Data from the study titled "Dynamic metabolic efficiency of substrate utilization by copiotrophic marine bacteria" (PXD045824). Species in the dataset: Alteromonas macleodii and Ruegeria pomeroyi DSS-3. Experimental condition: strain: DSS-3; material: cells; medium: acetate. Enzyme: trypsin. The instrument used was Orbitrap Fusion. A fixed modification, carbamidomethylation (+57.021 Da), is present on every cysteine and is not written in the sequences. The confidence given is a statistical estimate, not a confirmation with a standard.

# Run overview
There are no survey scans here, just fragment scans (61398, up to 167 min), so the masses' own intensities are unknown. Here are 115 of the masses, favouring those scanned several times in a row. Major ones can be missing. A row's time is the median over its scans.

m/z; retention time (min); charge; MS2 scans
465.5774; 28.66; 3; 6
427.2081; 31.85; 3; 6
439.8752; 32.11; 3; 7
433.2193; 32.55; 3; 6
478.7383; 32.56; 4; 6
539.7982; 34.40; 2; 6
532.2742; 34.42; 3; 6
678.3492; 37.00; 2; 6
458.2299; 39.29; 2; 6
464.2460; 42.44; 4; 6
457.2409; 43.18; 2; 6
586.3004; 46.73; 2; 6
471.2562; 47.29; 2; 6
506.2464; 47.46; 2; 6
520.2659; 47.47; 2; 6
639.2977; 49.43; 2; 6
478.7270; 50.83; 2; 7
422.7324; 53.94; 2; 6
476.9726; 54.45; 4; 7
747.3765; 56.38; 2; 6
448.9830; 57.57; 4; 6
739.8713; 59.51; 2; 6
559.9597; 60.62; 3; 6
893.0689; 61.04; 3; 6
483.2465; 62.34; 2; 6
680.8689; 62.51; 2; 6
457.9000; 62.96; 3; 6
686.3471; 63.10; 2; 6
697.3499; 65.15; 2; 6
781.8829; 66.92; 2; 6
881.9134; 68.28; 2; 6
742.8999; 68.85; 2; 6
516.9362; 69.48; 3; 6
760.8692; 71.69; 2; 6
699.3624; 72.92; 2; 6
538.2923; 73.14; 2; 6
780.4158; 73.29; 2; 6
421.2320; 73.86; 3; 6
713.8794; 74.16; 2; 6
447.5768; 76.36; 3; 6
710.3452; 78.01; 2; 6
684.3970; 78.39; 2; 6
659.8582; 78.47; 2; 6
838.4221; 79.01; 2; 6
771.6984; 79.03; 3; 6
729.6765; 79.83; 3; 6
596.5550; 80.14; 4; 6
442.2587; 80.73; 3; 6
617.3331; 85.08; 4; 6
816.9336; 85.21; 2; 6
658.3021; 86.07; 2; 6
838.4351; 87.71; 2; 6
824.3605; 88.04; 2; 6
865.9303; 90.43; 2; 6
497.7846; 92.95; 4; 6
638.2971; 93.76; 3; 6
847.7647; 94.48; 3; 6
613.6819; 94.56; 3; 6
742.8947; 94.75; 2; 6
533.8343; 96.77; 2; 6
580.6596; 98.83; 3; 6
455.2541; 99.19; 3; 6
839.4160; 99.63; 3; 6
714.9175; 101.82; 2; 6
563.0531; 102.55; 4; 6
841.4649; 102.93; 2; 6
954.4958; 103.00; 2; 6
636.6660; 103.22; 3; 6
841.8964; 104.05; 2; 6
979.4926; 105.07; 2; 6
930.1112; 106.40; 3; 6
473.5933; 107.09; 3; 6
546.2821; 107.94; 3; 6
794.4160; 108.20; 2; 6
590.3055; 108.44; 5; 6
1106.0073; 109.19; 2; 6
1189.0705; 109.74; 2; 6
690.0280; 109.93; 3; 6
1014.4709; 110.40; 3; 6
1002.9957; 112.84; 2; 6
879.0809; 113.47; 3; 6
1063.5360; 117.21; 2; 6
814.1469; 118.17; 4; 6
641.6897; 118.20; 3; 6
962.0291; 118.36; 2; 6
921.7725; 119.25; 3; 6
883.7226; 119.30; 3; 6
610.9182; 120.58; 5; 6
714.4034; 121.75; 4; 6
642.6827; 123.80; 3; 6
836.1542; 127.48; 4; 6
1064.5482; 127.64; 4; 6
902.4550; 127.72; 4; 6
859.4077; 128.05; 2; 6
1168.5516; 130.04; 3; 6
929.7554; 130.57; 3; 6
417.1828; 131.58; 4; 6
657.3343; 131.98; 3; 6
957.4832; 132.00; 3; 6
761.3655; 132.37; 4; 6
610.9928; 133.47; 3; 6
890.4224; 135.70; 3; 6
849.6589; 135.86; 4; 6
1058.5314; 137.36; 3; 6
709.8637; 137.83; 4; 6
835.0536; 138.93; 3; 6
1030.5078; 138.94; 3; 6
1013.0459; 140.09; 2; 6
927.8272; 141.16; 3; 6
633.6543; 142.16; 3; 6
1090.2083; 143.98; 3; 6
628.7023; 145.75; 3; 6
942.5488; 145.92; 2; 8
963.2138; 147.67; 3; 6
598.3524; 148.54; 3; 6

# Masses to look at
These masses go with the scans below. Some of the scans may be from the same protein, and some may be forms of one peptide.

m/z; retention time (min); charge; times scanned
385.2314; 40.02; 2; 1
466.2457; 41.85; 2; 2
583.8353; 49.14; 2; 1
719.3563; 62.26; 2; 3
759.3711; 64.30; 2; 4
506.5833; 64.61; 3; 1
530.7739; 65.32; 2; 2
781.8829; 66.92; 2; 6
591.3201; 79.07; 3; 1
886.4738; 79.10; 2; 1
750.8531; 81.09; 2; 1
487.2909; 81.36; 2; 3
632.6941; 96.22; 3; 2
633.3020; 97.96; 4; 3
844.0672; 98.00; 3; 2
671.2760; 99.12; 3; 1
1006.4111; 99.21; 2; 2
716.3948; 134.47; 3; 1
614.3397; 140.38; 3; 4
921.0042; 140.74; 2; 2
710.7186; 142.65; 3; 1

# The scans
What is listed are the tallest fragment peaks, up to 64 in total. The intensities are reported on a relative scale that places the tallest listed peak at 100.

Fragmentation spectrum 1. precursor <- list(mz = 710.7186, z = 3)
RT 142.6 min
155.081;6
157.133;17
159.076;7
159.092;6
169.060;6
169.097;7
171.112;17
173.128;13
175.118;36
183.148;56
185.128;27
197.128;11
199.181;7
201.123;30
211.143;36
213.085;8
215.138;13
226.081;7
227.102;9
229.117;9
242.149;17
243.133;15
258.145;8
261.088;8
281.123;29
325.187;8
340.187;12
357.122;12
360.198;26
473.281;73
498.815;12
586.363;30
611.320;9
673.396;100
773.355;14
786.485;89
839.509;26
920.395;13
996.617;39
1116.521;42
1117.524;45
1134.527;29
Possible peptides:
* AN[Ammonia-loss]GMPELHSLTPILSILQGR 0.70
Fragment assignments:
155.081;6 <?>
157.133;17 <?>
159.076;7 <?>
159.092;6 <?>
169.060;6 <b2>
169.097;7 <?>
171.112;17 <?>
173.128;13 <SL-CO internal>
175.118;36 <y1>
183.148;56 <PI-CO internal>
185.128;27 <?>
197.128;11 <LT-H2O internal>
199.181;7 <?>
201.123;30 <SL internal>
211.143;36 <PI internal>
213.085;8 <?>
215.138;13 <LT internal>
226.081;7 <b3>
227.102;9 <PE internal>
229.117;9 <?>
242.149;17 <LQ internal>
243.133;15 <EL internal>
258.145;8 <?>
261.088;8 <?>
281.123;29 <?>
325.187;8 <?>
340.187;12 <PEL internal>
357.122;12 <b4>
360.198;26 <y3>
473.281;73 <y4>
498.815;12 <y9++>
586.363;30 <y5>
611.320;9 <?>
673.396;100 <y6>
773.355;14 <?>
786.485;89 <y7>
839.509;26 <?>
920.395;13 <b9>
996.617;39 <y9>
1116.521;42 <b11-H2O>
1117.524;45 <b11-H2O M+1>
1134.527;29 <b11>

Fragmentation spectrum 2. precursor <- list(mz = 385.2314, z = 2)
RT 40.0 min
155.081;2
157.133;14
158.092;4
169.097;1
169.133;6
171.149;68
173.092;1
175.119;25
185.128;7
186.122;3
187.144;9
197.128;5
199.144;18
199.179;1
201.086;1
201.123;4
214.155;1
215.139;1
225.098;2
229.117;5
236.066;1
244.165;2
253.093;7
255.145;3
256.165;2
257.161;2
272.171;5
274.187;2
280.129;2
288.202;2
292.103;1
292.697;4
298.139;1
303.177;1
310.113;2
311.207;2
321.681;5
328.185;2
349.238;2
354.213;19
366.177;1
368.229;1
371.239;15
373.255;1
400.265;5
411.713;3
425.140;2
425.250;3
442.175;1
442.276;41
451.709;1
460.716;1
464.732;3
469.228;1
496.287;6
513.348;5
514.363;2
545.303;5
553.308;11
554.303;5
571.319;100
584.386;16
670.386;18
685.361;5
Possible peptides:
* VVEAPVR 0.99
Fragment assignments:
155.081;2 <?>
157.133;14 <?>
158.092;4 <y1-NH3>
169.097;1 <AP internal>
169.133;6 <PV-CO internal>
171.149;68 <a2>
173.092;1 <EA-CO internal>
175.119;25 <y1>
185.128;7 <?>
186.122;3 <?>
187.144;9 <?>
197.128;5 <PV internal>
199.144;18 <b2>
199.179;1 <?>
201.086;1 <EA internal>
201.123;4 <VE-CO internal>
214.155;1 <?>
215.139;1 <?>
225.098;2 <?>
229.117;5 <VE internal>
236.066;1 <?>
244.165;2 <?>
253.093;7 <?>
255.145;3 <?>
256.165;2 <?>
257.161;2 <y2-NH3>
272.171;5 <?>
274.187;2 <y2>
280.129;2 <EAP-H2O internal>
288.202;2 <?>
292.103;1 <?>
292.697;4 <?>
298.139;1 <EAP internal>
303.177;1 <?>
310.113;2 <?>
311.207;2 <?>
321.681;5 <?>
328.185;2 <b3>
349.238;2 <?>
354.213;19 <y3-NH3>
366.177;1 <?>
368.229;1 <?>
371.239;15 <y3>
373.255;1 <?>
400.265;5 <?>
411.713;3 <?>
425.140;2 <?>
425.250;3 <y4-NH3>
442.175;1 <?>
442.276;41 <y4>
451.709;1 <?>
460.716;1 <?>
464.732;3 <?>
469.228;1 <?>
496.287;6 <?>
513.348;5 <?>
514.363;2 <?>
545.303;5 <?>
553.308;11 <y5-H2O>
554.303;5 <?>
571.319;100 <y5>
584.386;16 <?>
670.386;18 <y6>
685.361;5 <?>

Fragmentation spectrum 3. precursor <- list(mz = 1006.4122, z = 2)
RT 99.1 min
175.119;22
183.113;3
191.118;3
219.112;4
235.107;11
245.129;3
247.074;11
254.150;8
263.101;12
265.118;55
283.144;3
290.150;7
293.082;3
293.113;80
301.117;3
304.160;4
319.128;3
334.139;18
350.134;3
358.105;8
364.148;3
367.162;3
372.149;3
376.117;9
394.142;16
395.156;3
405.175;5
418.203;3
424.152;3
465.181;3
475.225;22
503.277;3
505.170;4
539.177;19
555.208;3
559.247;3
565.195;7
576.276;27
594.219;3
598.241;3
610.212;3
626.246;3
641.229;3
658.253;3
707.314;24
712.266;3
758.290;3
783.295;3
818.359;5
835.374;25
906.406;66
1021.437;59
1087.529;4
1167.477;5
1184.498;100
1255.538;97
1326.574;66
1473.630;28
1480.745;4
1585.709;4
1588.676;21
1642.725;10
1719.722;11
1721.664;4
Possible peptides:
* YEMDFAAYDAQMTGNER 0.99
Fragment assignments:
175.119;22 <y1>
183.113;3 <?>
191.118;3 <FA-CO internal>
219.112;4 <FA internal>
235.107;11 <AY internal>
245.129;3 <?>
247.074;11 <MD internal>
254.150;8 <?>
263.101;12 <DF internal>
265.118;55 <a2>
283.144;3 <?>
290.150;7 <FAA internal>
293.082;3 <?>
293.113;80 <b2>
301.117;3 <?>
304.160;4 <y2>
319.128;3 <?>
334.139;18 <DFA internal>
350.134;3 <AYD internal>
358.105;8 <EMD-H2O internal>
364.148;3 <?>
367.162;3 <?>
372.149;3 <?>
376.117;9 <EMD internal>
394.142;16 <MDF internal>
395.156;3 <?>
405.175;5 <DFAA internal>
418.203;3 <y3>
424.152;3 <b3>
465.181;3 <MDFA internal>
475.225;22 <y4>
503.277;3 <?>
505.170;4 <?>
539.177;19 <b4>
555.208;3 <?>
559.247;3 <y5-NH3>
565.195;7 <?>
576.276;27 <y5>
594.219;3 <?>
598.241;3 <?>
610.212;3 <?>
626.246;3 <?>
641.229;3 <?>
658.253;3 <?>
707.314;24 <y6>
712.266;3 <?>
758.290;3 <?>
783.295;3 <?>
818.359;5 <?>
835.374;25 <y7>
906.406;66 <y8>
1021.437;59 <y9>
1087.529;4 <?>
1167.477;5 <y10-NH3>
1184.498;100 <y10>
1255.538;97 <y11>
1326.574;66 <y12>
1473.630;28 <y13>
1480.745;4 <?>
1585.709;4 <?>
1588.676;21 <y14>
1642.725;10 <?>
1719.722;11 <y15>
1721.664;4 <?>

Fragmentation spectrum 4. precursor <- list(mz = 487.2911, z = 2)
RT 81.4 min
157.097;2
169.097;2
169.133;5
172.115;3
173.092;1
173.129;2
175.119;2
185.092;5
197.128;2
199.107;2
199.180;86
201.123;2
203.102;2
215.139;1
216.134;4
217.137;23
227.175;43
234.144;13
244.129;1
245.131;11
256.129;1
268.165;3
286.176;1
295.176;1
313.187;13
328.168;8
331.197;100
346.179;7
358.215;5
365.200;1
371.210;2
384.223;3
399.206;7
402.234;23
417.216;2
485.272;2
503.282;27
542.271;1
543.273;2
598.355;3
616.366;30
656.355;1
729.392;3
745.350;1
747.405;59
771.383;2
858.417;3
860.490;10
Possible peptides:
* LLMLTAPSK 0.99
Fragment assignments:
157.097;2 <PS-CO internal>
169.097;2 <AP internal>
169.133;5 <?>
172.115;3 <?>
173.092;1 <TA internal>
173.129;2 <?>
175.119;2 <?>
185.092;5 <PS internal>
197.128;2 <LT-H2O internal>
199.107;2 <?>
199.180;86 <a2>
201.123;2 <?>
203.102;2 <?>
215.139;1 <LT internal>
216.134;4 <y2-H2O>
217.137;23 <LM-CO internal>
227.175;43 <b2>
234.144;13 <y2>
244.129;1 <?>
245.131;11 <LM internal>
256.129;1 <APS internal>
268.165;3 <LTA-H2O internal>
286.176;1 <LTA internal>
295.176;1 <?>
313.187;13 <y3-H2O>
328.168;8 <MLT-H2O internal>
331.197;100 <y3>
346.179;7 <MLT internal>
358.215;5 <b3>
365.200;1 <y7-H2O++>
371.210;2 <?>
384.223;3 <y4-H2O>
399.206;7 <?>
402.234;23 <y4>
417.216;2 <MLTA internal>
485.272;2 <y5-H2O>
503.282;27 <y5>
542.271;1 <?>
543.273;2 <?>
598.355;3 <y6-H2O>
616.366;30 <y6>
656.355;1 <?>
729.392;3 <y7-H2O>
745.350;1 <?>
747.405;59 <y7>
771.383;2 <?>
858.417;3 <?>
860.490;10 <y8>

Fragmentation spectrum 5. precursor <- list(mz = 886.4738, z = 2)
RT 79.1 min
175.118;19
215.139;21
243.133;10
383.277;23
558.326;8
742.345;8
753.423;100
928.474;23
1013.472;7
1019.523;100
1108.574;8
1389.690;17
Possible peptides:
* ILRPASDPFQASGGLSR 0.60
Fragment assignments:
175.118;19 <y1>
215.139;21 <?>
243.133;10 <?>
383.277;23 <b3>
558.326;8 <?>
742.345;8 <?>
753.423;100 <b7>
928.474;23 <?>
1013.472;7 <?>
1019.523;100 <y10>
1108.574;8 <b10-NH3>
1389.690;17 <?>

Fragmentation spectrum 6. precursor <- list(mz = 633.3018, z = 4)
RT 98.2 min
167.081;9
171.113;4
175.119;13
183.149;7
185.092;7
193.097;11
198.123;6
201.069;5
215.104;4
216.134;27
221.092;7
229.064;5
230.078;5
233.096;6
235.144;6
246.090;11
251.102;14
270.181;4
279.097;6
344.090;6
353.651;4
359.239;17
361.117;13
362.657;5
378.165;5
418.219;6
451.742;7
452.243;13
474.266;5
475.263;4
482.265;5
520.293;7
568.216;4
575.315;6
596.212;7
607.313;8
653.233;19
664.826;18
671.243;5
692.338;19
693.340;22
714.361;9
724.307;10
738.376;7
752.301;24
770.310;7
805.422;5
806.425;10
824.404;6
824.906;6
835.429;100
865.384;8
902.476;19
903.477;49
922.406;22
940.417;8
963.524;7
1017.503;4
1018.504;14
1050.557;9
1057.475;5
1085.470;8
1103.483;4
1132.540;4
Possible peptides:
* EMTDHGVLGYVDYSKPYTDAIR 0.99
Fragment assignments:
167.081;9 <?>
171.113;4 <LG internal>
175.119;13 <y1>
183.149;7 <?>
185.092;7 <?>
193.097;11 <GY-CO internal>
198.123;6 <SK-H2O internal>
201.069;5 <?>
215.104;4 <VD internal>
216.134;27 <SK internal>
221.092;7 <GY internal>
229.064;5 <?>
230.078;5 <?>
233.096;6 <a2>
235.144;6 <?>
246.090;11 <?>
251.102;14 <YS internal>
270.181;4 <GVL internal>
279.097;6 <DY internal>
344.090;6 <?>
353.651;4 <?>
359.239;17 <y3>
361.117;13 <?>
362.657;5 <?>
378.165;5 <YVD internal>
418.219;6 <y7++>
451.742;7 <?>
452.243;13 <?>
474.266;5 <y4>
475.263;4 <?>
482.265;5 <y8++>
520.293;7 <?>
568.216;4 <?>
575.315;6 <y5>
596.212;7 <b5-H2O>
607.313;8 <y10++>
653.233;19 <b6-H2O>
664.826;18 <y11++>
671.243;5 <b6>
692.338;19 <?>
693.340;22 <?>
714.361;9 <y12++>
724.307;10 <?>
738.376;7 <y6>
752.301;24 <b7-H2O>
770.310;7 <b7>
805.422;5 <?>
806.425;10 <?>
824.404;6 <y14++>
824.906;6 <y14++ M+1>
835.429;100 <y7>
865.384;8 <b8-H2O>
902.476;19 <?>
903.477;49 <?>
922.406;22 <b9-H2O>
940.417;8 <b9>
963.524;7 <y8>
1017.503;4 <?>
1018.504;14 <y18-H2O++>
1050.557;9 <y9>
1057.475;5 <?>
1085.470;8 <b10-H2O>
1103.483;4 <b10>
1132.540;4 <?>
Likely interfering peptide: MNDPIGDMLTR [z=2] - b2 246.090, b3 361.117, y4 520.293, y6 692.338, y7 805.422, y8 902.476, y9 1017.503

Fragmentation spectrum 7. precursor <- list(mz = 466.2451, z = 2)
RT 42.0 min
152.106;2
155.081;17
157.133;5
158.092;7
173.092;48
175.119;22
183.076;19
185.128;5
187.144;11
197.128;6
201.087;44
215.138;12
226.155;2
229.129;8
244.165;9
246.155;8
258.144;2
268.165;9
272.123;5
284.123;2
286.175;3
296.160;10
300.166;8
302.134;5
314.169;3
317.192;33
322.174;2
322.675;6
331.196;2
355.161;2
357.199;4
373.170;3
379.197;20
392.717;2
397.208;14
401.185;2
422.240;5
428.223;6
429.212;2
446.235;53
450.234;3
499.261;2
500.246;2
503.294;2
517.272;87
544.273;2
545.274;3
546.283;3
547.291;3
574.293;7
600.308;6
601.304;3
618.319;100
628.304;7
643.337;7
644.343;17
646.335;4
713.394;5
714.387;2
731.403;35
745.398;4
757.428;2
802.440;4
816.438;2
Possible peptides:
* EALTAEAAR 0.99
Fragment assignments:
152.106;2 <?>
155.081;17 <?>
157.133;5 <AL-CO internal>
158.092;7 <y1-NH3>
173.092;48 <a2>
175.119;22 <y1>
183.076;19 <b2-H2O>
185.128;5 <AL internal>
187.144;11 <LT-CO internal>
197.128;6 <LT-H2O internal>
201.087;44 <b2>
215.138;12 <LT internal>
226.155;2 <?>
229.129;8 <y2-NH3>
244.165;9 <?>
246.155;8 <y2>
258.144;2 <?>
268.165;9 <?>
272.123;5 <AEA internal>
284.123;2 <TAE-H2O internal>
286.175;3 <a3>
296.160;10 <b3-H2O>
300.166;8 <y3-NH3>
302.134;5 <TAE internal>
314.169;3 <b3>
317.192;33 <y3>
322.174;2 <?>
322.675;6 <?>
331.196;2 <?>
355.161;2 <?>
357.199;4 <y7-H2O++>
373.170;3 <TAEA internal>
379.197;20 <?>
392.717;2 <y8-H2O++>
397.208;14 <b4-H2O>
401.185;2 <?>
422.240;5 <?>
428.223;6 <y4-H2O>
429.212;2 <y4-NH3>
446.235;53 <y4>
450.234;3 <?>
499.261;2 <y5-H2O>
500.246;2 <y5-NH3>
503.294;2 <?>
517.272;87 <y5>
544.273;2 <?>
545.274;3 <?>
546.283;3 <?>
547.291;3 <?>
574.293;7 <?>
600.308;6 <y6-H2O>
601.304;3 <?>
618.319;100 <y6>
628.304;7 <?>
643.337;7 <?>
644.343;17 <?>
646.335;4 <?>
713.394;5 <y7-H2O>
714.387;2 <?>
731.403;35 <y7>
745.398;4 <?>
757.428;2 <?>
802.440;4 <y8>
816.438;2 <?>

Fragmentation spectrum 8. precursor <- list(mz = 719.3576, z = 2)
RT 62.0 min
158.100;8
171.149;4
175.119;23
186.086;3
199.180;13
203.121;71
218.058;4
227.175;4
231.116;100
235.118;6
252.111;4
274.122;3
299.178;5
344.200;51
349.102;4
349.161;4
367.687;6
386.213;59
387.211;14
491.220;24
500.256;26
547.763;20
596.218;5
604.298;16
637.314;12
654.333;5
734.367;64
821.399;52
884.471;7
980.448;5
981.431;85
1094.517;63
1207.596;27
Possible peptides:
* MVILCSPHNPGGR 0.99
Fragment assignments:
158.100;8 <?>
171.149;4 <?>
175.119;23 <y1>
186.086;3 <?>
199.180;13 <IL-CO internal>
203.121;71 <a2>
218.058;4 <?>
227.175;4 <IL internal>
231.116;100 <b2>
235.118;6 <PH internal>
252.111;4 <HN internal>
274.122;3 <LC internal>
299.178;5 <?>
344.200;51 <b3>
349.102;4 <?>
349.161;4 <PHN internal>
367.687;6 <y7++>
386.213;59 <y4>
387.211;14 <?>
491.220;24 <y9++>
500.256;26 <y5>
547.763;20 <y10++>
596.218;5 <?>
604.298;16 <y11++>
637.314;12 <y6>
654.333;5 <?>
734.367;64 <y7>
821.399;52 <y8>
884.471;7 <?>
980.448;5 <?>
981.431;85 <y9>
1094.517;63 <y10>
1207.596;27 <y11>

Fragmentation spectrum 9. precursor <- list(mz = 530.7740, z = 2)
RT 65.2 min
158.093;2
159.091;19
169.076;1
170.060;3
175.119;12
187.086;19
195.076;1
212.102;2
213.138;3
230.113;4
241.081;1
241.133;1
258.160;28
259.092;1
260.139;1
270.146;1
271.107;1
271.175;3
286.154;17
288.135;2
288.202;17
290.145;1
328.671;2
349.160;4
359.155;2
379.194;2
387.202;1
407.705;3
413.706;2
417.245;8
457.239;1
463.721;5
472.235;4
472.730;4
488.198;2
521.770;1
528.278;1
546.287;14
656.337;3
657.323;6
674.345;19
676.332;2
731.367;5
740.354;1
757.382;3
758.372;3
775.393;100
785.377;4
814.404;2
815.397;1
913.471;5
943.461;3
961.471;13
Possible peptides:
* VWTQEELR 0.99
Fragment assignments:
158.093;2 <y1-NH3>
159.091;19 <imm. W>
169.076;1 <?>
170.060;3 <?>
175.119;12 <y1>
187.086;19 <?>
195.076;1 <?>
212.102;2 <TQ-H2O internal>
213.138;3 <?>
230.113;4 <TQ internal>
241.081;1 <EE-H2O internal>
241.133;1 <?>
258.160;28 <a2>
259.092;1 <EE internal>
260.139;1 <WT-CO internal>
270.146;1 <?>
271.107;1 <?>
271.175;3 <y2-NH3>
286.154;17 <b2>
288.135;2 <WT internal>
288.202;17 <y2>
290.145;1 <?>
328.671;2 <y5-H2O++>
349.160;4 <?>
359.155;2 <TQE internal>
379.194;2 <y6-H2O++>
387.202;1 <b3>
407.705;3 <?>
413.706;2 <?>
417.245;8 <y3>
457.239;1 <?>
463.721;5 <?>
472.235;4 <y7-H2O++>
472.730;4 <y7-NH3++>
488.198;2 <TQEE internal>
521.770;1 <precursor-H2O++>
528.278;1 <y4-H2O>
546.287;14 <y4>
656.337;3 <y5-H2O>
657.323;6 <y5-NH3>
674.345;19 <y5>
676.332;2 <?>
731.367;5 <?>
740.354;1 <?>
757.382;3 <y6-H2O>
758.372;3 <y6-NH3>
775.393;100 <y6>
785.377;4 <?>
814.404;2 <?>
815.397;1 <?>
913.471;5 <?>
943.461;3 <y7-H2O>
961.471;13 <y7>

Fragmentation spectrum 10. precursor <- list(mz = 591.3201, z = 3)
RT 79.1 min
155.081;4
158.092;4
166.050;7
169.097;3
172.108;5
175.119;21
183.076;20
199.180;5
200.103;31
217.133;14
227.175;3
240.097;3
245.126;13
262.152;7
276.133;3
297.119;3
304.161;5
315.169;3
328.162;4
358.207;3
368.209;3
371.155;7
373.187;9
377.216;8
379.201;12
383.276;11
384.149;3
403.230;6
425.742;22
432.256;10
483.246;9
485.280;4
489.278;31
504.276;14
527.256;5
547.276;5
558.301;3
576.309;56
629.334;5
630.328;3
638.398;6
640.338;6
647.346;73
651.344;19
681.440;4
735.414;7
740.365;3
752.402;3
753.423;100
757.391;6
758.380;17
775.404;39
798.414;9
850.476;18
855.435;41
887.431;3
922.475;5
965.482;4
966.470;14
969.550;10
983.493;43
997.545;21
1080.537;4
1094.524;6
Possible peptides:
* ILRPASDPFQASGGLSR 0.99
Fragment assignments:
155.081;4 <?>
158.092;4 <y1-NH3>
166.050;7 <?>
169.097;3 <PA internal>
172.108;5 <?>
175.119;21 <y1>
183.076;20 <?>
199.180;5 <a2>
200.103;31 <?>
217.133;14 <?>
227.175;3 <b2>
240.097;3 <?>
245.126;13 <y2-NH3>
262.152;7 <y2>
276.133;3 <FQ internal>
297.119;3 <?>
304.161;5 <?>
315.169;3 <y7-H2O++>
328.162;4 <?>
358.207;3 <y3-NH3>
368.209;3 <b7-H2O++>
371.155;7 <PASD internal>
373.187;9 <PFQ internal>
377.216;8 <b7++>
379.201;12 <y8-H2O++>
383.276;11 <b3>
384.149;3 <?>
403.230;6 <?>
425.742;22 <b8++>
432.256;10 <y4>
483.246;9 <?>
485.280;4 <?>
489.278;31 <y5>
504.276;14 <?>
527.256;5 <?>
547.276;5 <?>
558.301;3 <y6-H2O>
576.309;56 <y6>
629.334;5 <y7-H2O>
630.328;3 <?>
638.398;6 <b6>
640.338;6 <?>
647.346;73 <y7>
651.344;19 <?>
681.440;4 <?>
735.414;7 <b7-H2O>
740.365;3 <?>
752.402;3 <?>
753.423;100 <b7>
757.391;6 <y8-H2O>
758.380;17 <y8-NH3>
775.404;39 <y8>
798.414;9 <?>
850.476;18 <b8>
855.435;41 <?>
887.431;3 <?>
922.475;5 <y9>
965.482;4 <?>
966.470;14 <?>
969.550;10 <a9>
983.493;43 <?>
997.545;21 <b9>
1080.537;4 <?>
1094.524;6 <?>
Likely interfering peptide: AQQGFFTVER [z=2] - b2 200.103, y2 304.161, b3 328.162, y3 403.230, y4 504.276, y5 651.344, y6 798.414, y7 855.435, y8 983.493

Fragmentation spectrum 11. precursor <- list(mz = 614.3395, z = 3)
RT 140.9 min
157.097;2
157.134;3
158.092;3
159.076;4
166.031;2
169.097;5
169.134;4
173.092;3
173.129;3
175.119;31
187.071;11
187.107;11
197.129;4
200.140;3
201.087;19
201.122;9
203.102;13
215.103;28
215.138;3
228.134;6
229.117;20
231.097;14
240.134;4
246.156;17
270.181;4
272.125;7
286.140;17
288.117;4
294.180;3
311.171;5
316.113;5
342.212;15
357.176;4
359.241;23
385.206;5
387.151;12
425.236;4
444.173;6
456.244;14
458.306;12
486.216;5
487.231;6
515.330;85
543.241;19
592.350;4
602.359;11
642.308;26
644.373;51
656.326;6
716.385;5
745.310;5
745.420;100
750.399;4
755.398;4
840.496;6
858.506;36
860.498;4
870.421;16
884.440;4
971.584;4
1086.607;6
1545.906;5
Possible peptides:
* VDAEAGVLDILTEGVLAR 0.99
Fragment assignments:
157.097;2 <GV internal>
157.134;3 <?>
158.092;3 <y1-NH3>
159.076;4 <DA-CO internal>
166.031;2 <?>
169.097;5 <?>
169.134;4 <?>
173.092;3 <AE-CO internal>
173.129;3 <?>
175.119;31 <y1>
187.071;11 <DA internal>
187.107;11 <a2>
197.129;4 <LT-H2O internal>
200.140;3 <?>
201.087;19 <AE internal>
201.122;9 <LD-CO internal>
203.102;13 <TE-CO internal>
215.103;28 <b2>
215.138;3 <LT internal>
228.134;6 <AGV internal>
229.117;20 <LD internal>
231.097;14 <TE internal>
240.134;4 <?>
246.156;17 <y2>
270.181;4 <GVL internal>
272.125;7 <AEA internal>
286.140;17 <b3>
288.117;4 <TEG internal>
294.180;3 <?>
311.171;5 <?>
316.113;5 <DAE internal>
342.212;15 <y3-NH3>
357.176;4 <EAGV internal>
359.241;23 <y3>
385.206;5 <GVLD internal>
387.151;12 <DAEA internal>
425.236;4 <?>
444.173;6 <?>
456.244;14 <?>
458.306;12 <y4>
486.216;5 <b5>
487.231;6 <?>
515.330;85 <y5>
543.241;19 <b6>
592.350;4 <?>
602.359;11 <?>
642.308;26 <b7>
644.373;51 <y6>
656.326;6 <?>
716.385;5 <?>
745.310;5 <?>
745.420;100 <y7>
750.399;4 <?>
755.398;4 <b8>
840.496;6 <y8-H2O>
858.506;36 <y8>
860.498;4 <?>
870.421;16 <b9>
884.440;4 <?>
971.584;4 <y9>
1086.607;6 <y10>
1545.906;5 <?>

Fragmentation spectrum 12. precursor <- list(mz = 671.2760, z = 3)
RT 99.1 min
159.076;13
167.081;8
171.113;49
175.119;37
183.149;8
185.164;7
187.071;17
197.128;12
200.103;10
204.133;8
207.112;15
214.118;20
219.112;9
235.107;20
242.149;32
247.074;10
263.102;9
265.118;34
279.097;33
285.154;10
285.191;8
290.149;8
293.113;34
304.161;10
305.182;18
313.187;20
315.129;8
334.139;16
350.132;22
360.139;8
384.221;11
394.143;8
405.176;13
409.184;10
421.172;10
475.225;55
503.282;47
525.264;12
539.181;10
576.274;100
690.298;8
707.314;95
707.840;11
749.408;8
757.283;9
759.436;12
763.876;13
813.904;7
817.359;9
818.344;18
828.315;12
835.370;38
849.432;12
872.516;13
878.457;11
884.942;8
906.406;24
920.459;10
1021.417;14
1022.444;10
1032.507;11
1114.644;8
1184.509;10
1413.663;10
The same neutral mass as scan 3, at another charge and at about the same time. Recurring here: scan 3's y1, y2, y4, y5, y6, y7, y8 and y10.
Possible peptides:
* YEMDFAAYDAQMTGNER 0.99
Fragment assignments:
159.076;13 <TG internal>
167.081;8 <?>
171.113;49 <?>
175.119;37 <y1>
183.149;8 <?>
185.164;7 <?>
187.071;17 <DA internal>
197.128;12 <?>
200.103;10 <AQ internal>
204.133;8 <?>
207.112;15 <AY-CO internal>
214.118;20 <?>
219.112;9 <FA internal>
235.107;20 <AY internal>
242.149;32 <?>
247.074;10 <MD internal>
263.102;9 <DF internal>
265.118;34 <a2>
279.097;33 <YD internal>
285.154;10 <?>
285.191;8 <?>
290.149;8 <FAA internal>
293.113;34 <b2>
304.161;10 <y2>
305.182;18 <?>
313.187;20 <?>
315.129;8 <DAQ internal>
334.139;16 <DFA internal>
350.132;22 <AYD internal>
360.139;8 <?>
384.221;11 <?>
394.143;8 <MDF internal>
405.176;13 <DFAA internal>
409.184;10 <y7-H2O++>
421.172;10 <AAYD internal>
475.225;55 <y4>
503.282;47 <?>
525.264;12 <?>
539.181;10 <b4>
576.274;100 <y5>
690.298;8 <?>
707.314;95 <y6>
707.840;11 <?>
749.408;8 <?>
757.283;9 <b6>
759.436;12 <?>
763.876;13 <?>
813.904;7 <?>
817.359;9 <y7-H2O>
818.344;18 <y7-NH3>
828.315;12 <b7>
835.370;38 <y7>
849.432;12 <?>
872.516;13 <?>
878.457;11 <?>
884.942;8 <?>
906.406;24 <y8>
920.459;10 <?>
1021.417;14 <?>
1022.444;10 <?>
1032.507;11 <?>
1114.644;8 <?>
1184.509;10 <y10>
1413.663;10 <?>

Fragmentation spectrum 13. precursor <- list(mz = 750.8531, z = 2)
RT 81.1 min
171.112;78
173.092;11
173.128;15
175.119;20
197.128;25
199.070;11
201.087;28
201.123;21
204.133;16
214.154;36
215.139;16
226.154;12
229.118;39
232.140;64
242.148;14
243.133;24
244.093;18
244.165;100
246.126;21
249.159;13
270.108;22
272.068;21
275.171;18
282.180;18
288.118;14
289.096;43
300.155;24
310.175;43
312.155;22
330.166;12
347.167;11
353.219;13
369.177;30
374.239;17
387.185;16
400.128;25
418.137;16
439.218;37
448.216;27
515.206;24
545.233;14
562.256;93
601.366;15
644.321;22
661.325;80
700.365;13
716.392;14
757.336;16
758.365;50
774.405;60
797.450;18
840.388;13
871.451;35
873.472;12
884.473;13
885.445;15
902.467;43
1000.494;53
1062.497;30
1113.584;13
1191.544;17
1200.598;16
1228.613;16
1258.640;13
Possible peptides:
* [Gln->pyro-Glu]-QVVECQLVNTDGR 0.90
Fragment assignments:
171.112;78 <?>
173.092;11 <?>
173.128;15 <?>
175.119;20 <y1>
197.128;25 <?>
199.070;11 <?>
201.087;28 <?>
201.123;21 <?>
204.133;16 <?>
214.154;36 <?>
215.139;16 <?>
226.154;12 <?>
229.118;39 <?>
232.140;64 <y2>
242.148;14 <?>
243.133;24 <?>
244.093;18 <?>
244.165;100 <?>
246.126;21 <?>
249.159;13 <?>
270.108;22 <?>
272.068;21 <?>
275.171;18 <?>
282.180;18 <a3>
288.118;14 <?>
289.096;43 <?>
300.155;24 <?>
310.175;43 <b3>
312.155;22 <?>
330.166;12 <?>
347.167;11 <y3>
353.219;13 <?>
369.177;30 <?>
374.239;17 <?>
387.185;16 <?>
400.128;25 <ECQ-H2O internal>
418.137;16 <ECQ internal>
439.218;37 <b4>
448.216;27 <y4>
515.206;24 <?>
545.233;14 <y5-NH3>
562.256;93 <y5>
601.366;15 <?>
644.321;22 <?>
661.325;80 <y6>
700.365;13 <?>
716.392;14 <?>
757.336;16 <?>
758.365;50 <?>
774.405;60 <y7>
797.450;18 <?>
840.388;13 <b7>
871.451;35 <?>
873.472;12 <?>
884.473;13 <?>
885.445;15 <y8-NH3>
902.467;43 <y8>
1000.494;53 <?>
1062.497;30 <y9>
1113.584;13 <?>
1191.544;17 <y10>
1200.598;16 <?>
1228.613;16 <?>
1258.640;13 <?>
Likely interfering peptide: VAESIEINGLDDPK [z=2] - b2 171.112, y2 244.165, b3 300.155, b4 387.185, y6 644.321, y7 758.365, y8 871.451, y9 1000.494, y10 1113.584

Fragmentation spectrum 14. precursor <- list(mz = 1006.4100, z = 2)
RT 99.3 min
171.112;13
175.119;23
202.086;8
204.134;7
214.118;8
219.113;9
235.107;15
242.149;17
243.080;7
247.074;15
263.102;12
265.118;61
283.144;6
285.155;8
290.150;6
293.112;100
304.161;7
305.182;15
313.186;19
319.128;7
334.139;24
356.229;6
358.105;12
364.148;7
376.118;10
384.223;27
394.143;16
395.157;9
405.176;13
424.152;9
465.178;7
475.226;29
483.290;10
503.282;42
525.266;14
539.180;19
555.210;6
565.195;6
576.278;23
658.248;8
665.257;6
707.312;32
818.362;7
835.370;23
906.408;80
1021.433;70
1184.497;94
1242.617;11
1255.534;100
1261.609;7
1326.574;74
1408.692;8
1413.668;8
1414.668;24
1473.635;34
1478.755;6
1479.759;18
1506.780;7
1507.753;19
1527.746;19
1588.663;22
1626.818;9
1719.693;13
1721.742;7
The same neutral mass as scan 12, in a different charge state and at about the same time. Shared peaks include that scan's y1, y2, y4, y5, y6, y7, y8 and y10.
Possible peptides:
* YEMDFAAYDAQMTGNER 0.99
Fragment assignments:
171.112;13 <?>
175.119;23 <y1>
202.086;8 <?>
204.134;7 <?>
214.118;8 <?>
219.113;9 <FA internal>
235.107;15 <AY internal>
242.149;17 <?>
243.080;7 <?>
247.074;15 <MD internal>
263.102;12 <DF internal>
265.118;61 <a2>
283.144;6 <?>
285.155;8 <?>
290.150;6 <FAA internal>
293.112;100 <b2>
304.161;7 <y2>
305.182;15 <?>
313.186;19 <?>
319.128;7 <?>
334.139;24 <DFA internal>
356.229;6 <?>
358.105;12 <EMD-H2O internal>
364.148;7 <?>
376.118;10 <EMD internal>
384.223;27 <?>
394.143;16 <MDF internal>
395.157;9 <?>
405.176;13 <DFAA internal>
424.152;9 <b3>
465.178;7 <MDFA internal>
475.226;29 <y4>
483.290;10 <?>
503.282;42 <?>
525.266;14 <?>
539.180;19 <b4>
555.210;6 <?>
565.195;6 <?>
576.278;23 <y5>
658.248;8 <?>
665.257;6 <?>
707.312;32 <y6>
818.362;7 <?>
835.370;23 <y7>
906.408;80 <y8>
1021.433;70 <y9>
1184.497;94 <y10>
1242.617;11 <?>
1255.534;100 <y11>
1261.609;7 <?>
1326.574;74 <y12>
1408.692;8 <?>
1413.668;8 <?>
1414.668;24 <?>
1473.635;34 <y13>
1478.755;6 <?>
1479.759;18 <?>
1506.780;7 <?>
1507.753;19 <?>
1527.746;19 <?>
1588.663;22 <y14>
1626.818;9 <?>
1719.693;13 <y15>
1721.742;7 <?>

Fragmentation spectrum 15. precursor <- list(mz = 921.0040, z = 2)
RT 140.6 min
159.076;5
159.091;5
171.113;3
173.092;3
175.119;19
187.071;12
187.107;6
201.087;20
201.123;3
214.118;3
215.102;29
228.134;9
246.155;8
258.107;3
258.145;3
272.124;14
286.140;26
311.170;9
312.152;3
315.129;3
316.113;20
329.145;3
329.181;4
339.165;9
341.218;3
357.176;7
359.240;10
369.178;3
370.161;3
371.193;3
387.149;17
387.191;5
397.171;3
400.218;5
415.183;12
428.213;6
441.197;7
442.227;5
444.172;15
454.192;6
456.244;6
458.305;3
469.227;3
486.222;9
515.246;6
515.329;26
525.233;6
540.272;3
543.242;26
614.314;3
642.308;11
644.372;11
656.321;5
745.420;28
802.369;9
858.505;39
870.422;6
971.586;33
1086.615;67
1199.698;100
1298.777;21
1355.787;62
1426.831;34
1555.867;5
Same neutral mass as scan 11, in a different charge state and at about the same time. The peaks in common include that scan's y3, y4, y5, y6, y7, y8, y9 and y10.
Possible peptides:
* VDAEAGVLDILTEGVLAR 0.99
Fragment assignments:
159.076;5 <DA-CO internal>
159.091;5 <?>
171.113;3 <?>
173.092;3 <AE-CO internal>
175.119;19 <y1>
187.071;12 <DA internal>
187.107;6 <a2>
201.087;20 <AE internal>
201.123;3 <?>
214.118;3 <?>
215.102;29 <b2>
228.134;9 <AGV internal>
246.155;8 <y2>
258.107;3 <EAG internal>
258.145;3 <a3>
272.124;14 <AEA internal>
286.140;26 <b3>
311.170;9 <?>
312.152;3 <?>
315.129;3 <?>
316.113;20 <DAE internal>
329.145;3 <AEAG internal>
329.181;4 <?>
339.165;9 <?>
341.218;3 <AGVL internal>
357.176;7 <EAGV internal>
359.240;10 <y3>
369.178;3 <?>
370.161;3 <?>
371.193;3 <?>
387.149;17 <DAEA internal>
387.191;5 <?>
397.171;3 <b4-H2O>
400.218;5 <?>
415.183;12 <b4>
428.213;6 <?>
441.197;7 <?>
442.227;5 <?>
444.172;15 <?>
454.192;6 <?>
456.244;6 <?>
458.305;3 <y4>
469.227;3 <?>
486.222;9 <b5>
515.246;6 <a6>
515.329;26 <y5>
525.233;6 <b6-H2O>
540.272;3 <?>
543.242;26 <b6>
614.314;3 <a7>
642.308;11 <b7>
644.372;11 <y6>
656.321;5 <?>
745.420;28 <y7>
802.369;9 <?>
858.505;39 <y8>
870.422;6 <b9>
971.586;33 <y9>
1086.615;67 <y10>
1199.698;100 <y11>
1298.777;21 <y12>
1355.787;62 <y13>
1426.831;34 <y14>
1555.867;5 <y15>

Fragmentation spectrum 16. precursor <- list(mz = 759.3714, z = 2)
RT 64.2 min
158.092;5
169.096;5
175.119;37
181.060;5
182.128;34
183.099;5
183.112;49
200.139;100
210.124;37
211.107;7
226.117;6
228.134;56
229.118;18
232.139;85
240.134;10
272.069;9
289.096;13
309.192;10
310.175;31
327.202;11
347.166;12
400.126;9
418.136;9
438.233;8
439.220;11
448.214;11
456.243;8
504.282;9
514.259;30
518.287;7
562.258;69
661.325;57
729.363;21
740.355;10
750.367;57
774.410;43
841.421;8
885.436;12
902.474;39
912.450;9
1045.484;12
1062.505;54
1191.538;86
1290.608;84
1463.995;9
Relative to scan 13, the neutral mass is about 17.04 Da heavier. The peaks in common include that scan's y3, y4, y5, y6, y7, y8, y9 and y10. Moved by the same mass: scan 13's b3 to 327.202, b4 to 456.243.
Possible peptides:
* QVVECQLVNTDGR 0.99
Fragment assignments:
158.092;5 <y1-NH3>
169.096;5 <?>
175.119;37 <y1>
181.060;5 <?>
182.128;34 <?>
183.099;5 <?>
183.112;49 <?>
200.139;100 <a2>
210.124;37 <b2-H2O>
211.107;7 <b2-NH3>
226.117;6 <?>
228.134;56 <b2>
229.118;18 <VE internal>
232.139;85 <y2>
240.134;10 <?>
272.069;9 <?>
289.096;13 <CQ internal>
309.192;10 <b3-H2O>
310.175;31 <b3-NH3>
327.202;11 <b3>
347.166;12 <y3>
400.126;9 <ECQ-H2O internal>
418.136;9 <ECQ internal>
438.233;8 <b4-H2O>
439.220;11 <b4-NH3>
448.214;11 <y4>
456.243;8 <b4>
504.282;9 <?>
514.259;30 <?>
518.287;7 <?>
562.258;69 <y5>
661.325;57 <y6>
729.363;21 <?>
740.355;10 <?>
750.367;57 <precursor-H2O++>
774.410;43 <y7>
841.421;8 <?>
885.436;12 <y8-NH3>
902.474;39 <y8>
912.450;9 <?>
1045.484;12 <?>
1062.505;54 <y9>
1191.538;86 <y10>
1290.608;84 <y11>
1463.995;9 <?>

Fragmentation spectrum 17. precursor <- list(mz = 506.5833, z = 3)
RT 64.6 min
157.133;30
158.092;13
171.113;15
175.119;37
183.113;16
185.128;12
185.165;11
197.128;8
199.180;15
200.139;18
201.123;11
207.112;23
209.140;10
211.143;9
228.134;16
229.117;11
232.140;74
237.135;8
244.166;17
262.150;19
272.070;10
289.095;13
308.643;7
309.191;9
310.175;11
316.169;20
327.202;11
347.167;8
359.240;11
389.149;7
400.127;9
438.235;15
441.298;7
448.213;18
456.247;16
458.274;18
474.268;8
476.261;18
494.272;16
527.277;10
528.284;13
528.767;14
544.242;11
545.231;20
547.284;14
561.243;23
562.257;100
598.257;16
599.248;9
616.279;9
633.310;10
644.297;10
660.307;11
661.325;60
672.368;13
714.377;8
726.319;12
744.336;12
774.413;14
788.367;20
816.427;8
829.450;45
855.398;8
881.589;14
Same neutral mass as scan 16, in a different charge state and at about the same time. The peaks in common include that scan's b4, y1, y2, y3, y4, y5, y6 and y7.
Possible peptides:
* QVVECQLVNTDGR 0.99
Fragment assignments:
157.133;30 <?>
158.092;13 <y1-NH3>
171.113;15 <?>
175.119;37 <y1>
183.113;16 <?>
185.128;12 <?>
185.165;11 <?>
197.128;8 <?>
199.180;15 <?>
200.139;18 <a2>
201.123;11 <VE-CO internal>
207.112;23 <?>
209.140;10 <?>
211.143;9 <?>
228.134;16 <b2>
229.117;11 <VE internal>
232.140;74 <y2>
237.135;8 <?>
244.166;17 <?>
262.150;19 <?>
272.070;10 <?>
289.095;13 <CQ internal>
308.643;7 <?>
309.191;9 <b3-H2O>
310.175;11 <b3-NH3>
316.169;20 <?>
327.202;11 <b3>
347.167;8 <y3>
359.240;11 <?>
389.149;7 <VEC internal>
400.127;9 <?>
438.235;15 <b4-H2O>
441.298;7 <?>
448.213;18 <y4>
456.247;16 <b4>
458.274;18 <?>
474.268;8 <?>
476.261;18 <?>
494.272;16 <?>
527.277;10 <?>
528.284;13 <?>
528.767;14 <?>
544.242;11 <y5-H2O>
545.231;20 <y5-NH3>
547.284;14 <?>
561.243;23 <?>
562.257;100 <y5>
598.257;16 <?>
599.248;9 <b5-NH3>
616.279;9 <b5>
633.310;10 <?>
644.297;10 <y6-NH3>
660.307;11 <?>
661.325;60 <y6>
672.368;13 <?>
714.377;8 <?>
726.319;12 <b6-H2O>
744.336;12 <b6>
774.413;14 <y7>
788.367;20 <?>
816.427;8 <?>
829.450;45 <?>
855.398;8 <?>
881.589;14 <?>

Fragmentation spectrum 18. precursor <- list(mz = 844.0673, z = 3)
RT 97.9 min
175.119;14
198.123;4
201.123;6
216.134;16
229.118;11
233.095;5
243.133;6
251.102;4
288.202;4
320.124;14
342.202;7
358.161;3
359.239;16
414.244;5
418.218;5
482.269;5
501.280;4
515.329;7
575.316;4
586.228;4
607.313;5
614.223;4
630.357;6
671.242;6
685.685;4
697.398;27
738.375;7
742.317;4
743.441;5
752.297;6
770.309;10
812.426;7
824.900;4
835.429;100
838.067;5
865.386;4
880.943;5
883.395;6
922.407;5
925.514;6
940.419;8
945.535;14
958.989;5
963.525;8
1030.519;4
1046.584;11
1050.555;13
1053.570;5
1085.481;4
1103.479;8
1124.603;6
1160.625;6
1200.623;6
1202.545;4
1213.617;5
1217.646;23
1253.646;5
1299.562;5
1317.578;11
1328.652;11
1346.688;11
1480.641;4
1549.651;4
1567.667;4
Same neutral mass as scan 6, in a different charge state and at about the same time. The peaks in common include that scan's y5, y6, y7, y7++, y8, y8++, y9 and y10++.
Possible peptides:
* EMTDHGVLGYVDYSKPYTDAIR 0.99
Fragment assignments:
175.119;14 <y1>
198.123;4 <SK-H2O internal>
201.123;6 <?>
216.134;16 <SK internal>
229.118;11 <?>
233.095;5 <a2>
243.133;6 <?>
251.102;4 <YS internal>
288.202;4 <y2>
320.124;14 <?>
342.202;7 <?>
358.161;3 <?>
359.239;16 <y3>
414.244;5 <?>
418.218;5 <y7++>
482.269;5 <y8++>
501.280;4 <?>
515.329;7 <?>
575.316;4 <y5>
586.228;4 <a5>
607.313;5 <y10++>
614.223;4 <b5>
630.357;6 <?>
671.242;6 <b6>
685.685;4 <?>
697.398;27 <?>
738.375;7 <y6>
742.317;4 <a7>
743.441;5 <?>
752.297;6 <b7-H2O>
770.309;10 <b7>
812.426;7 <?>
824.900;4 <?>
835.429;100 <y7>
838.067;5 <precursor-H2O+++>
865.386;4 <b8-H2O>
880.943;5 <y15++>
883.395;6 <b8>
922.407;5 <b9-H2O>
925.514;6 <?>
940.419;8 <b9>
945.535;14 <?>
958.989;5 <y17++>
963.525;8 <y8>
1030.519;4 <?>
1046.584;11 <?>
1050.555;13 <y9>
1053.570;5 <?>
1085.481;4 <?>
1103.479;8 <b10>
1124.603;6 <?>
1160.625;6 <?>
1200.623;6 <?>
1202.545;4 <b11>
1213.617;5 <y10>
1217.646;23 <?>
1253.646;5 <?>
1299.562;5 <b12-H2O>
1317.578;11 <b12>
1328.652;11 <y11>
1346.688;11 <?>
1480.641;4 <b13>
1549.651;4 <b14-H2O>
1567.667;4 <b14>
Likely interfering peptide: IDIEGNTTTLDQVIR [z=2] - b2 229.118, b3 342.202, y4 515.329, y5 630.357, y6 743.441, y8 945.535, y9 1046.584, y10 1160.625, y11 1217.646, y12 1346.688

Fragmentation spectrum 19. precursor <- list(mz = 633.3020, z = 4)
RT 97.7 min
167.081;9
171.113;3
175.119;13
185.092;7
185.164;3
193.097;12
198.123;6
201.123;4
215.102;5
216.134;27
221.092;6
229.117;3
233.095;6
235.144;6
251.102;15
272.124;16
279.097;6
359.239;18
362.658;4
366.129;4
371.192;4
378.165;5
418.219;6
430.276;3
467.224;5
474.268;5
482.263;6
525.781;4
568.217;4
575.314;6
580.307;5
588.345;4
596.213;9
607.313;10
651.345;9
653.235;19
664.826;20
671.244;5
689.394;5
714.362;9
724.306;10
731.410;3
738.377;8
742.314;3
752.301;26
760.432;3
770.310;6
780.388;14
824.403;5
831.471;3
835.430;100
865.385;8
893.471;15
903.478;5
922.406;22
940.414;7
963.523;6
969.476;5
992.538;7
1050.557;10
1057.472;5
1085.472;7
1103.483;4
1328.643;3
Same precursor as scan 6. Shared peaks include that scan's y7++, y8, y8++, y9, y10++, y11++, y12++ and y14++.
Possible peptides:
* EMTDHGVLGYVDYSKPYTDAIR 0.99
Fragment assignments:
167.081;9 <?>
171.113;3 <LG internal>
175.119;13 <y1>
185.092;7 <?>
185.164;3 <?>
193.097;12 <GY-CO internal>
198.123;6 <SK-H2O internal>
201.123;4 <?>
215.102;5 <VD internal>
216.134;27 <SK internal>
221.092;6 <GY internal>
229.117;3 <?>
233.095;6 <a2>
235.144;6 <?>
251.102;15 <YS internal>
272.124;16 <?>
279.097;6 <DY internal>
359.239;18 <y3>
362.658;4 <?>
366.129;4 <DYS internal>
371.192;4 <?>
378.165;5 <YVD internal>
418.219;6 <y7++>
430.276;3 <?>
467.224;5 <?>
474.268;5 <y4>
482.263;6 <y8++>
525.781;4 <y9++>
568.217;4 <?>
575.314;6 <y5>
580.307;5 <?>
588.345;4 <?>
596.213;9 <b5-H2O>
607.313;10 <y10++>
651.345;9 <?>
653.235;19 <b6-H2O>
664.826;20 <y11++>
671.244;5 <b6>
689.394;5 <?>
714.362;9 <y12++>
724.306;10 <?>
731.410;3 <?>
738.377;8 <y6>
742.314;3 <a7>
752.301;26 <b7-H2O>
760.432;3 <?>
770.310;6 <b7>
780.388;14 <?>
824.403;5 <y14++>
831.471;3 <?>
835.430;100 <y7>
865.385;8 <b8-H2O>
893.471;15 <?>
903.478;5 <?>
922.406;22 <b9-H2O>
940.414;7 <b9>
963.523;6 <y8>
969.476;5 <?>
992.538;7 <?>
1050.557;10 <y9>
1057.472;5 <?>
1085.472;7 <b10-H2O>
1103.483;4 <b10>
1328.643;3 <y11>
Likely interfering peptide: AAEVLEALYER [z=2] - b3 272.124, b4 371.192, y3 467.224, y4 580.307, y5 651.345, y6 780.388, y7 893.471, y8 992.538

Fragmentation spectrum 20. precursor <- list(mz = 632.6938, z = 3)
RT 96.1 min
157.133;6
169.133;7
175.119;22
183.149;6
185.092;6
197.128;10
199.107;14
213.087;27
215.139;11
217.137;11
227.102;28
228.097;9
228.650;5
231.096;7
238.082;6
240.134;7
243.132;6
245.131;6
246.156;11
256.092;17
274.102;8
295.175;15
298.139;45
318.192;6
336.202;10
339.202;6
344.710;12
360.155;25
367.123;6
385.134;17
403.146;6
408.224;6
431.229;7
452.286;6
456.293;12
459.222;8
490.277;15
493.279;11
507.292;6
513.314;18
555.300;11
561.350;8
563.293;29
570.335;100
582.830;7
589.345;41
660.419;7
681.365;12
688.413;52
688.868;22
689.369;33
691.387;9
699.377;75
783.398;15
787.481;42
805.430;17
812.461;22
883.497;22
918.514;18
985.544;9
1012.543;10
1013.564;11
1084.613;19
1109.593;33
Possible peptides:
* VPAAIHVVPEALEGGPIAR 0.99
Fragment assignments:
157.133;6 <?>
169.133;7 <a2>
175.119;22 <y1>
183.149;6 <?>
185.092;6 <?>
197.128;10 <b2>
199.107;14 <PE-CO internal>
213.087;27 <?>
215.139;11 <LE-CO internal>
217.137;11 <?>
227.102;28 <PE internal>
228.097;9 <?>
228.650;5 <y4++>
231.096;7 <?>
238.082;6 <?>
240.134;7 <PAA internal>
243.132;6 <LE internal>
245.131;6 <?>
246.156;11 <y2>
256.092;17 <?>
274.102;8 <?>
295.175;15 <b6++>
298.139;45 <PEA internal>
318.192;6 <?>
336.202;10 <HVV internal>
339.202;6 <b4>
344.710;12 <b7++>
360.155;25 <?>
367.123;6 <?>
385.134;17 <?>
403.146;6 <?>
408.224;6 <?>
431.229;7 <?>
452.286;6 <b5>
456.293;12 <y4>
459.222;8 <?>
490.277;15 <PAAIH internal>
493.279;11 <?>
507.292;6 <b10++>
513.314;18 <y5>
555.300;11 <y11++>
561.350;8 <a6>
563.293;29 <?>
570.335;100 <y6>
582.830;7 <?>
589.345;41 <b6>
660.419;7 <a7>
681.365;12 <y7-H2O>
688.413;52 <b7>
688.868;22 <?>
689.369;33 <?>
691.387;9 <?>
699.377;75 <y7>
783.398;15 <?>
787.481;42 <b8>
805.430;17 <?>
812.461;22 <y8>
883.497;22 <y9>
918.514;18 <?>
985.544;9 <?>
1012.543;10 <y10>
1013.564;11 <?>
1084.613;19 <b11>
1109.593;33 <y11>
Likely interfering peptide: DGTEIPDFVLNKPQYR [z=3] - b3 274.102, b4 403.146, y4 563.293, y5 691.387, y6 805.430, y7 918.514

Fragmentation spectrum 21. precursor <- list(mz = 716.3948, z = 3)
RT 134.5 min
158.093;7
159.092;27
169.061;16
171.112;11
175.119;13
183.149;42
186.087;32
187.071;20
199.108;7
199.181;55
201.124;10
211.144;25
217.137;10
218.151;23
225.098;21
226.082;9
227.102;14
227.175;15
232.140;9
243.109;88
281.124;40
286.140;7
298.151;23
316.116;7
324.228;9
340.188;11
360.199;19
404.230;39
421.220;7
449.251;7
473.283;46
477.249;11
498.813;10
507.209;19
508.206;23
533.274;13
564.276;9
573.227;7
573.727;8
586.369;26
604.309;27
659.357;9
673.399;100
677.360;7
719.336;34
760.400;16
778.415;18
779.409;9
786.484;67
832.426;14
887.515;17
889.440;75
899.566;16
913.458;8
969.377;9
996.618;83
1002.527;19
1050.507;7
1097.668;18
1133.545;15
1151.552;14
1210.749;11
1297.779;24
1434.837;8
Possible peptides:
* ANGMPELHSLTPILSILQGR 0.99
Fragment assignments:
158.093;7 <a2>
159.092;27 <?>
169.061;16 <b2-NH3>
171.112;11 <TP-CO internal>
175.119;13 <y1>
183.149;42 <PI-CO internal>
186.087;32 <b2>
187.071;20 <?>
199.108;7 <TP internal>
199.181;55 <IL-CO internal>
201.124;10 <SL internal>
211.144;25 <PI internal>
217.137;10 <?>
218.151;23 <?>
225.098;21 <b3-H2O>
226.082;9 <b3-NH3>
227.102;14 <PE internal>
227.175;15 <IL internal>
232.140;9 <y2>
243.109;88 <b3>
281.124;40 <?>
286.140;7 <?>
298.151;23 <?>
316.116;7 <?>
324.228;9 <PIL internal>
340.188;11 <PEL internal>
360.199;19 <y3>
404.230;39 <?>
421.220;7 <?>
449.251;7 <?>
473.283;46 <y4>
477.249;11 <PELH internal>
498.813;10 <y9++>
507.209;19 <?>
508.206;23 <?>
533.274;13 <?>
564.276;9 <PELHS internal>
573.227;7 <?>
573.727;8 <?>
586.369;26 <y5>
604.309;27 <?>
659.357;9 <?>
673.399;100 <y6>
677.360;7 <PELHSL internal>
719.336;34 <?>
760.400;16 <?>
778.415;18 <?>
779.409;9 <?>
786.484;67 <y7>
832.426;14 <?>
887.515;17 <y16++>
889.440;75 <?>
899.566;16 <y8>
913.458;8 <?>
969.377;9 <?>
996.618;83 <y9>
1002.527;19 <?>
1050.507;7 <b10>
1097.668;18 <y10>
1133.545;15 <b11-H2O>
1151.552;14 <b11>
1210.749;11 <y11>
1297.779;24 <y12>
1434.837;8 <y13>

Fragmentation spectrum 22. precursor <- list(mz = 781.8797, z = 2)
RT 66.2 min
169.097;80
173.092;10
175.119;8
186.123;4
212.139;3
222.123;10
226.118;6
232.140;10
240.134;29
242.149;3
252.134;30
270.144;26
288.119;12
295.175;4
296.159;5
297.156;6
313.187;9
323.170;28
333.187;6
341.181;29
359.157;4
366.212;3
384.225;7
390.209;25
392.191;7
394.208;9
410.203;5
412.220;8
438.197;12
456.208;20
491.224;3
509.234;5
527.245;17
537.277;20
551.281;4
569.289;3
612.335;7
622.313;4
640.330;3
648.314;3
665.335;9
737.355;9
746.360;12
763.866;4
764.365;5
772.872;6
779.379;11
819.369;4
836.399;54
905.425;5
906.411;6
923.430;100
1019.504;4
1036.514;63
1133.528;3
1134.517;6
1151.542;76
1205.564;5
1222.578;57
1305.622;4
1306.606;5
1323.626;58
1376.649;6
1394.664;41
Possible peptides:
* APATADLSGNQFGTGR 0.99
Fragment assignments:
169.097;80 <b2>
173.092;10 <AT internal>
175.119;8 <y1>
186.123;4 <?>
212.139;3 <a3>
222.123;10 <b3-H2O>
226.118;6 <?>
232.140;10 <y2>
240.134;29 <b3>
242.149;3 <?>
252.134;30 <PAT-H2O internal>
270.144;26 <PAT internal>
288.119;12 <TAD internal>
295.175;4 <?>
296.159;5 <?>
297.156;6 <?>
313.187;9 <a4>
323.170;28 <b4-H2O>
333.187;6 <y3>
341.181;29 <b4>
359.157;4 <ATAD internal>
366.212;3 <?>
384.225;7 <a5>
390.209;25 <y4>
392.191;7 <?>
394.208;9 <b5-H2O>
410.203;5 <?>
412.220;8 <b5>
438.197;12 <?>
456.208;20 <PATAD internal>
491.224;3 <?>
509.234;5 <b6-H2O>
527.245;17 <b6>
537.277;20 <y5>
551.281;4 <?>
569.289;3 <PATADL internal>
612.335;7 <a7>
622.313;4 <b7-H2O>
640.330;3 <b7>
648.314;3 <y6-NH3>
665.335;9 <y6>
737.355;9 <y15-H2O++>
746.360;12 <y15++>
763.866;4 <?>
764.365;5 <?>
772.872;6 <precursor-H2O++>
779.379;11 <y7>
819.369;4 <y8-NH3>
836.399;54 <y8>
905.425;5 <y9-H2O>
906.411;6 <y9-NH3>
923.430;100 <y9>
1019.504;4 <?>
1036.514;63 <y10>
1133.528;3 <y11-H2O>
1134.517;6 <y11-NH3>
1151.542;76 <y11>
1205.564;5 <?>
1222.578;57 <y12>
1305.622;4 <y13-H2O>
1306.606;5 <y13-NH3>
1323.626;58 <y13>
1376.649;6 <y14-H2O>
1394.664;41 <y14>

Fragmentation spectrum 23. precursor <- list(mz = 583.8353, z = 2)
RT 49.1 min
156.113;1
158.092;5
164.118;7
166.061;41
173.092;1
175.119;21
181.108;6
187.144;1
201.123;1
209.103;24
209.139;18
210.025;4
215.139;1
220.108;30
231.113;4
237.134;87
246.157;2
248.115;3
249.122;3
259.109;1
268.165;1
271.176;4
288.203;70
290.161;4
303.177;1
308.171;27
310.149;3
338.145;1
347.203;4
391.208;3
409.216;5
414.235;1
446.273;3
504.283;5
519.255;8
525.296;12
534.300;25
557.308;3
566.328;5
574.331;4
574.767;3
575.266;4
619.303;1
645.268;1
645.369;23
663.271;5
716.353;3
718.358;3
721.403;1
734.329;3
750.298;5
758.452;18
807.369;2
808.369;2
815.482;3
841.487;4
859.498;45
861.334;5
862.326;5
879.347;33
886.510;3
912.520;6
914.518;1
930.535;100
Possible peptides:
* VHATIAQVTAR 0.99
Fragment assignments:
156.113;1 <?>
158.092;5 <y1-NH3>
164.118;7 <?>
166.061;41 <?>
173.092;1 <AT internal>
175.119;21 <y1>
181.108;6 <HA-CO internal>
187.144;1 <TI-CO internal>
201.123;1 <VT internal>
209.103;24 <HA internal>
209.139;18 <a2>
210.025;4 <?>
215.139;1 <TI internal>
220.108;30 <?>
231.113;4 <?>
237.134;87 <b2>
246.157;2 <y2>
248.115;3 <?>
249.122;3 <?>
259.109;1 <?>
268.165;1 <?>
271.176;4 <?>
288.203;70 <?>
290.161;4 <b3-H2O>
303.177;1 <?>
308.171;27 <b3>
310.149;3 <HAT internal>
338.145;1 <?>
347.203;4 <y3>
391.208;3 <b4-H2O>
409.216;5 <b4>
414.235;1 <TIAQ internal>
446.273;3 <y4>
504.283;5 <?>
519.255;8 <?>
525.296;12 <y10-H2O++>
534.300;25 <y10++>
557.308;3 <y5-NH3>
566.328;5 <?>
574.331;4 <y5>
574.767;3 <?>
575.266;4 <?>
619.303;1 <?>
645.268;1 <?>
645.369;23 <y6>
663.271;5 <?>
716.353;3 <?>
718.358;3 <?>
721.403;1 <b7>
734.329;3 <?>
750.298;5 <?>
758.452;18 <y7>
807.369;2 <?>
808.369;2 <?>
815.482;3 <?>
841.487;4 <y8-H2O>
859.498;45 <y8>
861.334;5 <?>
862.326;5 <?>
879.347;33 <?>
886.510;3 <?>
912.520;6 <y9-H2O>
914.518;1 <?>
930.535;100 <y9>
Likely interfering peptide: EFRDDTDLR [z=2] - y2 288.203, y5 619.303, b5 663.271, y6 734.329, b7 879.347

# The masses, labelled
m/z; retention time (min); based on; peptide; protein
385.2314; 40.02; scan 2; VVEAPVR; edd
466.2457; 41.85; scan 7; EALTAEAAR; edd
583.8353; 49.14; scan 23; VHATIAQVTAR; edd
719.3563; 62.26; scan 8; MVILCSPHNPGGR; cysteine-S-conjugate beta-lyase (Q5LNI4)
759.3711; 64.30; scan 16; QVVECQLVNTDGR; cysteine-S-conjugate beta-lyase (Q5LNI4)
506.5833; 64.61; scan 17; QVVECQLVNTDGR; cysteine-S-conjugate beta-lyase (Q5LNI4)
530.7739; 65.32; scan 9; VWTQEELR; cysteine-S-conjugate beta-lyase (Q5LNI4)
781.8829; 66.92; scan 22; APATADLSGNQFGTGR; edd
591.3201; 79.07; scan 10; ILRPASDPFQASGGLSR; edd
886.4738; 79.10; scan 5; ILRPASDPFQASGGLSR (uncertain); edd, if the peptide is right
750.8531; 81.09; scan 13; [Gln->pyro-Glu]-QVVECQLVNTDGR; cysteine-S-conjugate beta-lyase (Q5LNI4)
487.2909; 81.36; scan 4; LLMLTAPSK; cysteine-S-conjugate beta-lyase (Q5LNI4)
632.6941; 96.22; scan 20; VPAAIHVVPEALEGGPIAR; edd
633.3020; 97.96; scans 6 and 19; EMTDHGVLGYVDYSKPYTDAIR; cysteine-S-conjugate beta-lyase (Q5LNI4)
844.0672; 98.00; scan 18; EMTDHGVLGYVDYSKPYTDAIR; cysteine-S-conjugate beta-lyase (Q5LNI4)
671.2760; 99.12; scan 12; YEMDFAAYDAQMTGNER; cysteine-S-conjugate beta-lyase (Q5LNI4)
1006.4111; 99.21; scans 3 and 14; YEMDFAAYDAQMTGNER; cysteine-S-conjugate beta-lyase (Q5LNI4)
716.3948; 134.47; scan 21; ANGMPELHSLTPILSILQGR; edd
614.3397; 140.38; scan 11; VDAEAGVLDILTEGVLAR; edd
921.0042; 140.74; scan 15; VDAEAGVLDILTEGVLAR; edd
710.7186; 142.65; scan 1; AN[Ammonia-loss]GMPELHSLTPILSILQGR (uncertain); edd, if the peptide is right

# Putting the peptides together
- Scans 2, 7, 10, 11, 15, 20, 21, 22 and 23: 8 peptides of Phosphogluconate dehydratase (edd, Q5LP20). These scans cover residues 2-12, 255-263, 406-422, 443-449, 481-500, 519-537 and 546-579 of its 601 residues. Scans 1 and 5 may belong here too.
- Scans 3, 4, 6, 8, 9, 12, 13, 14, 16, 17, 18 and 19: 6 peptides of cysteine-S-conjugate beta-lyase (SPO3220, Q5LNI4). These scans cover residues 53-74, 134-184 and 227-235 of its 390 residues.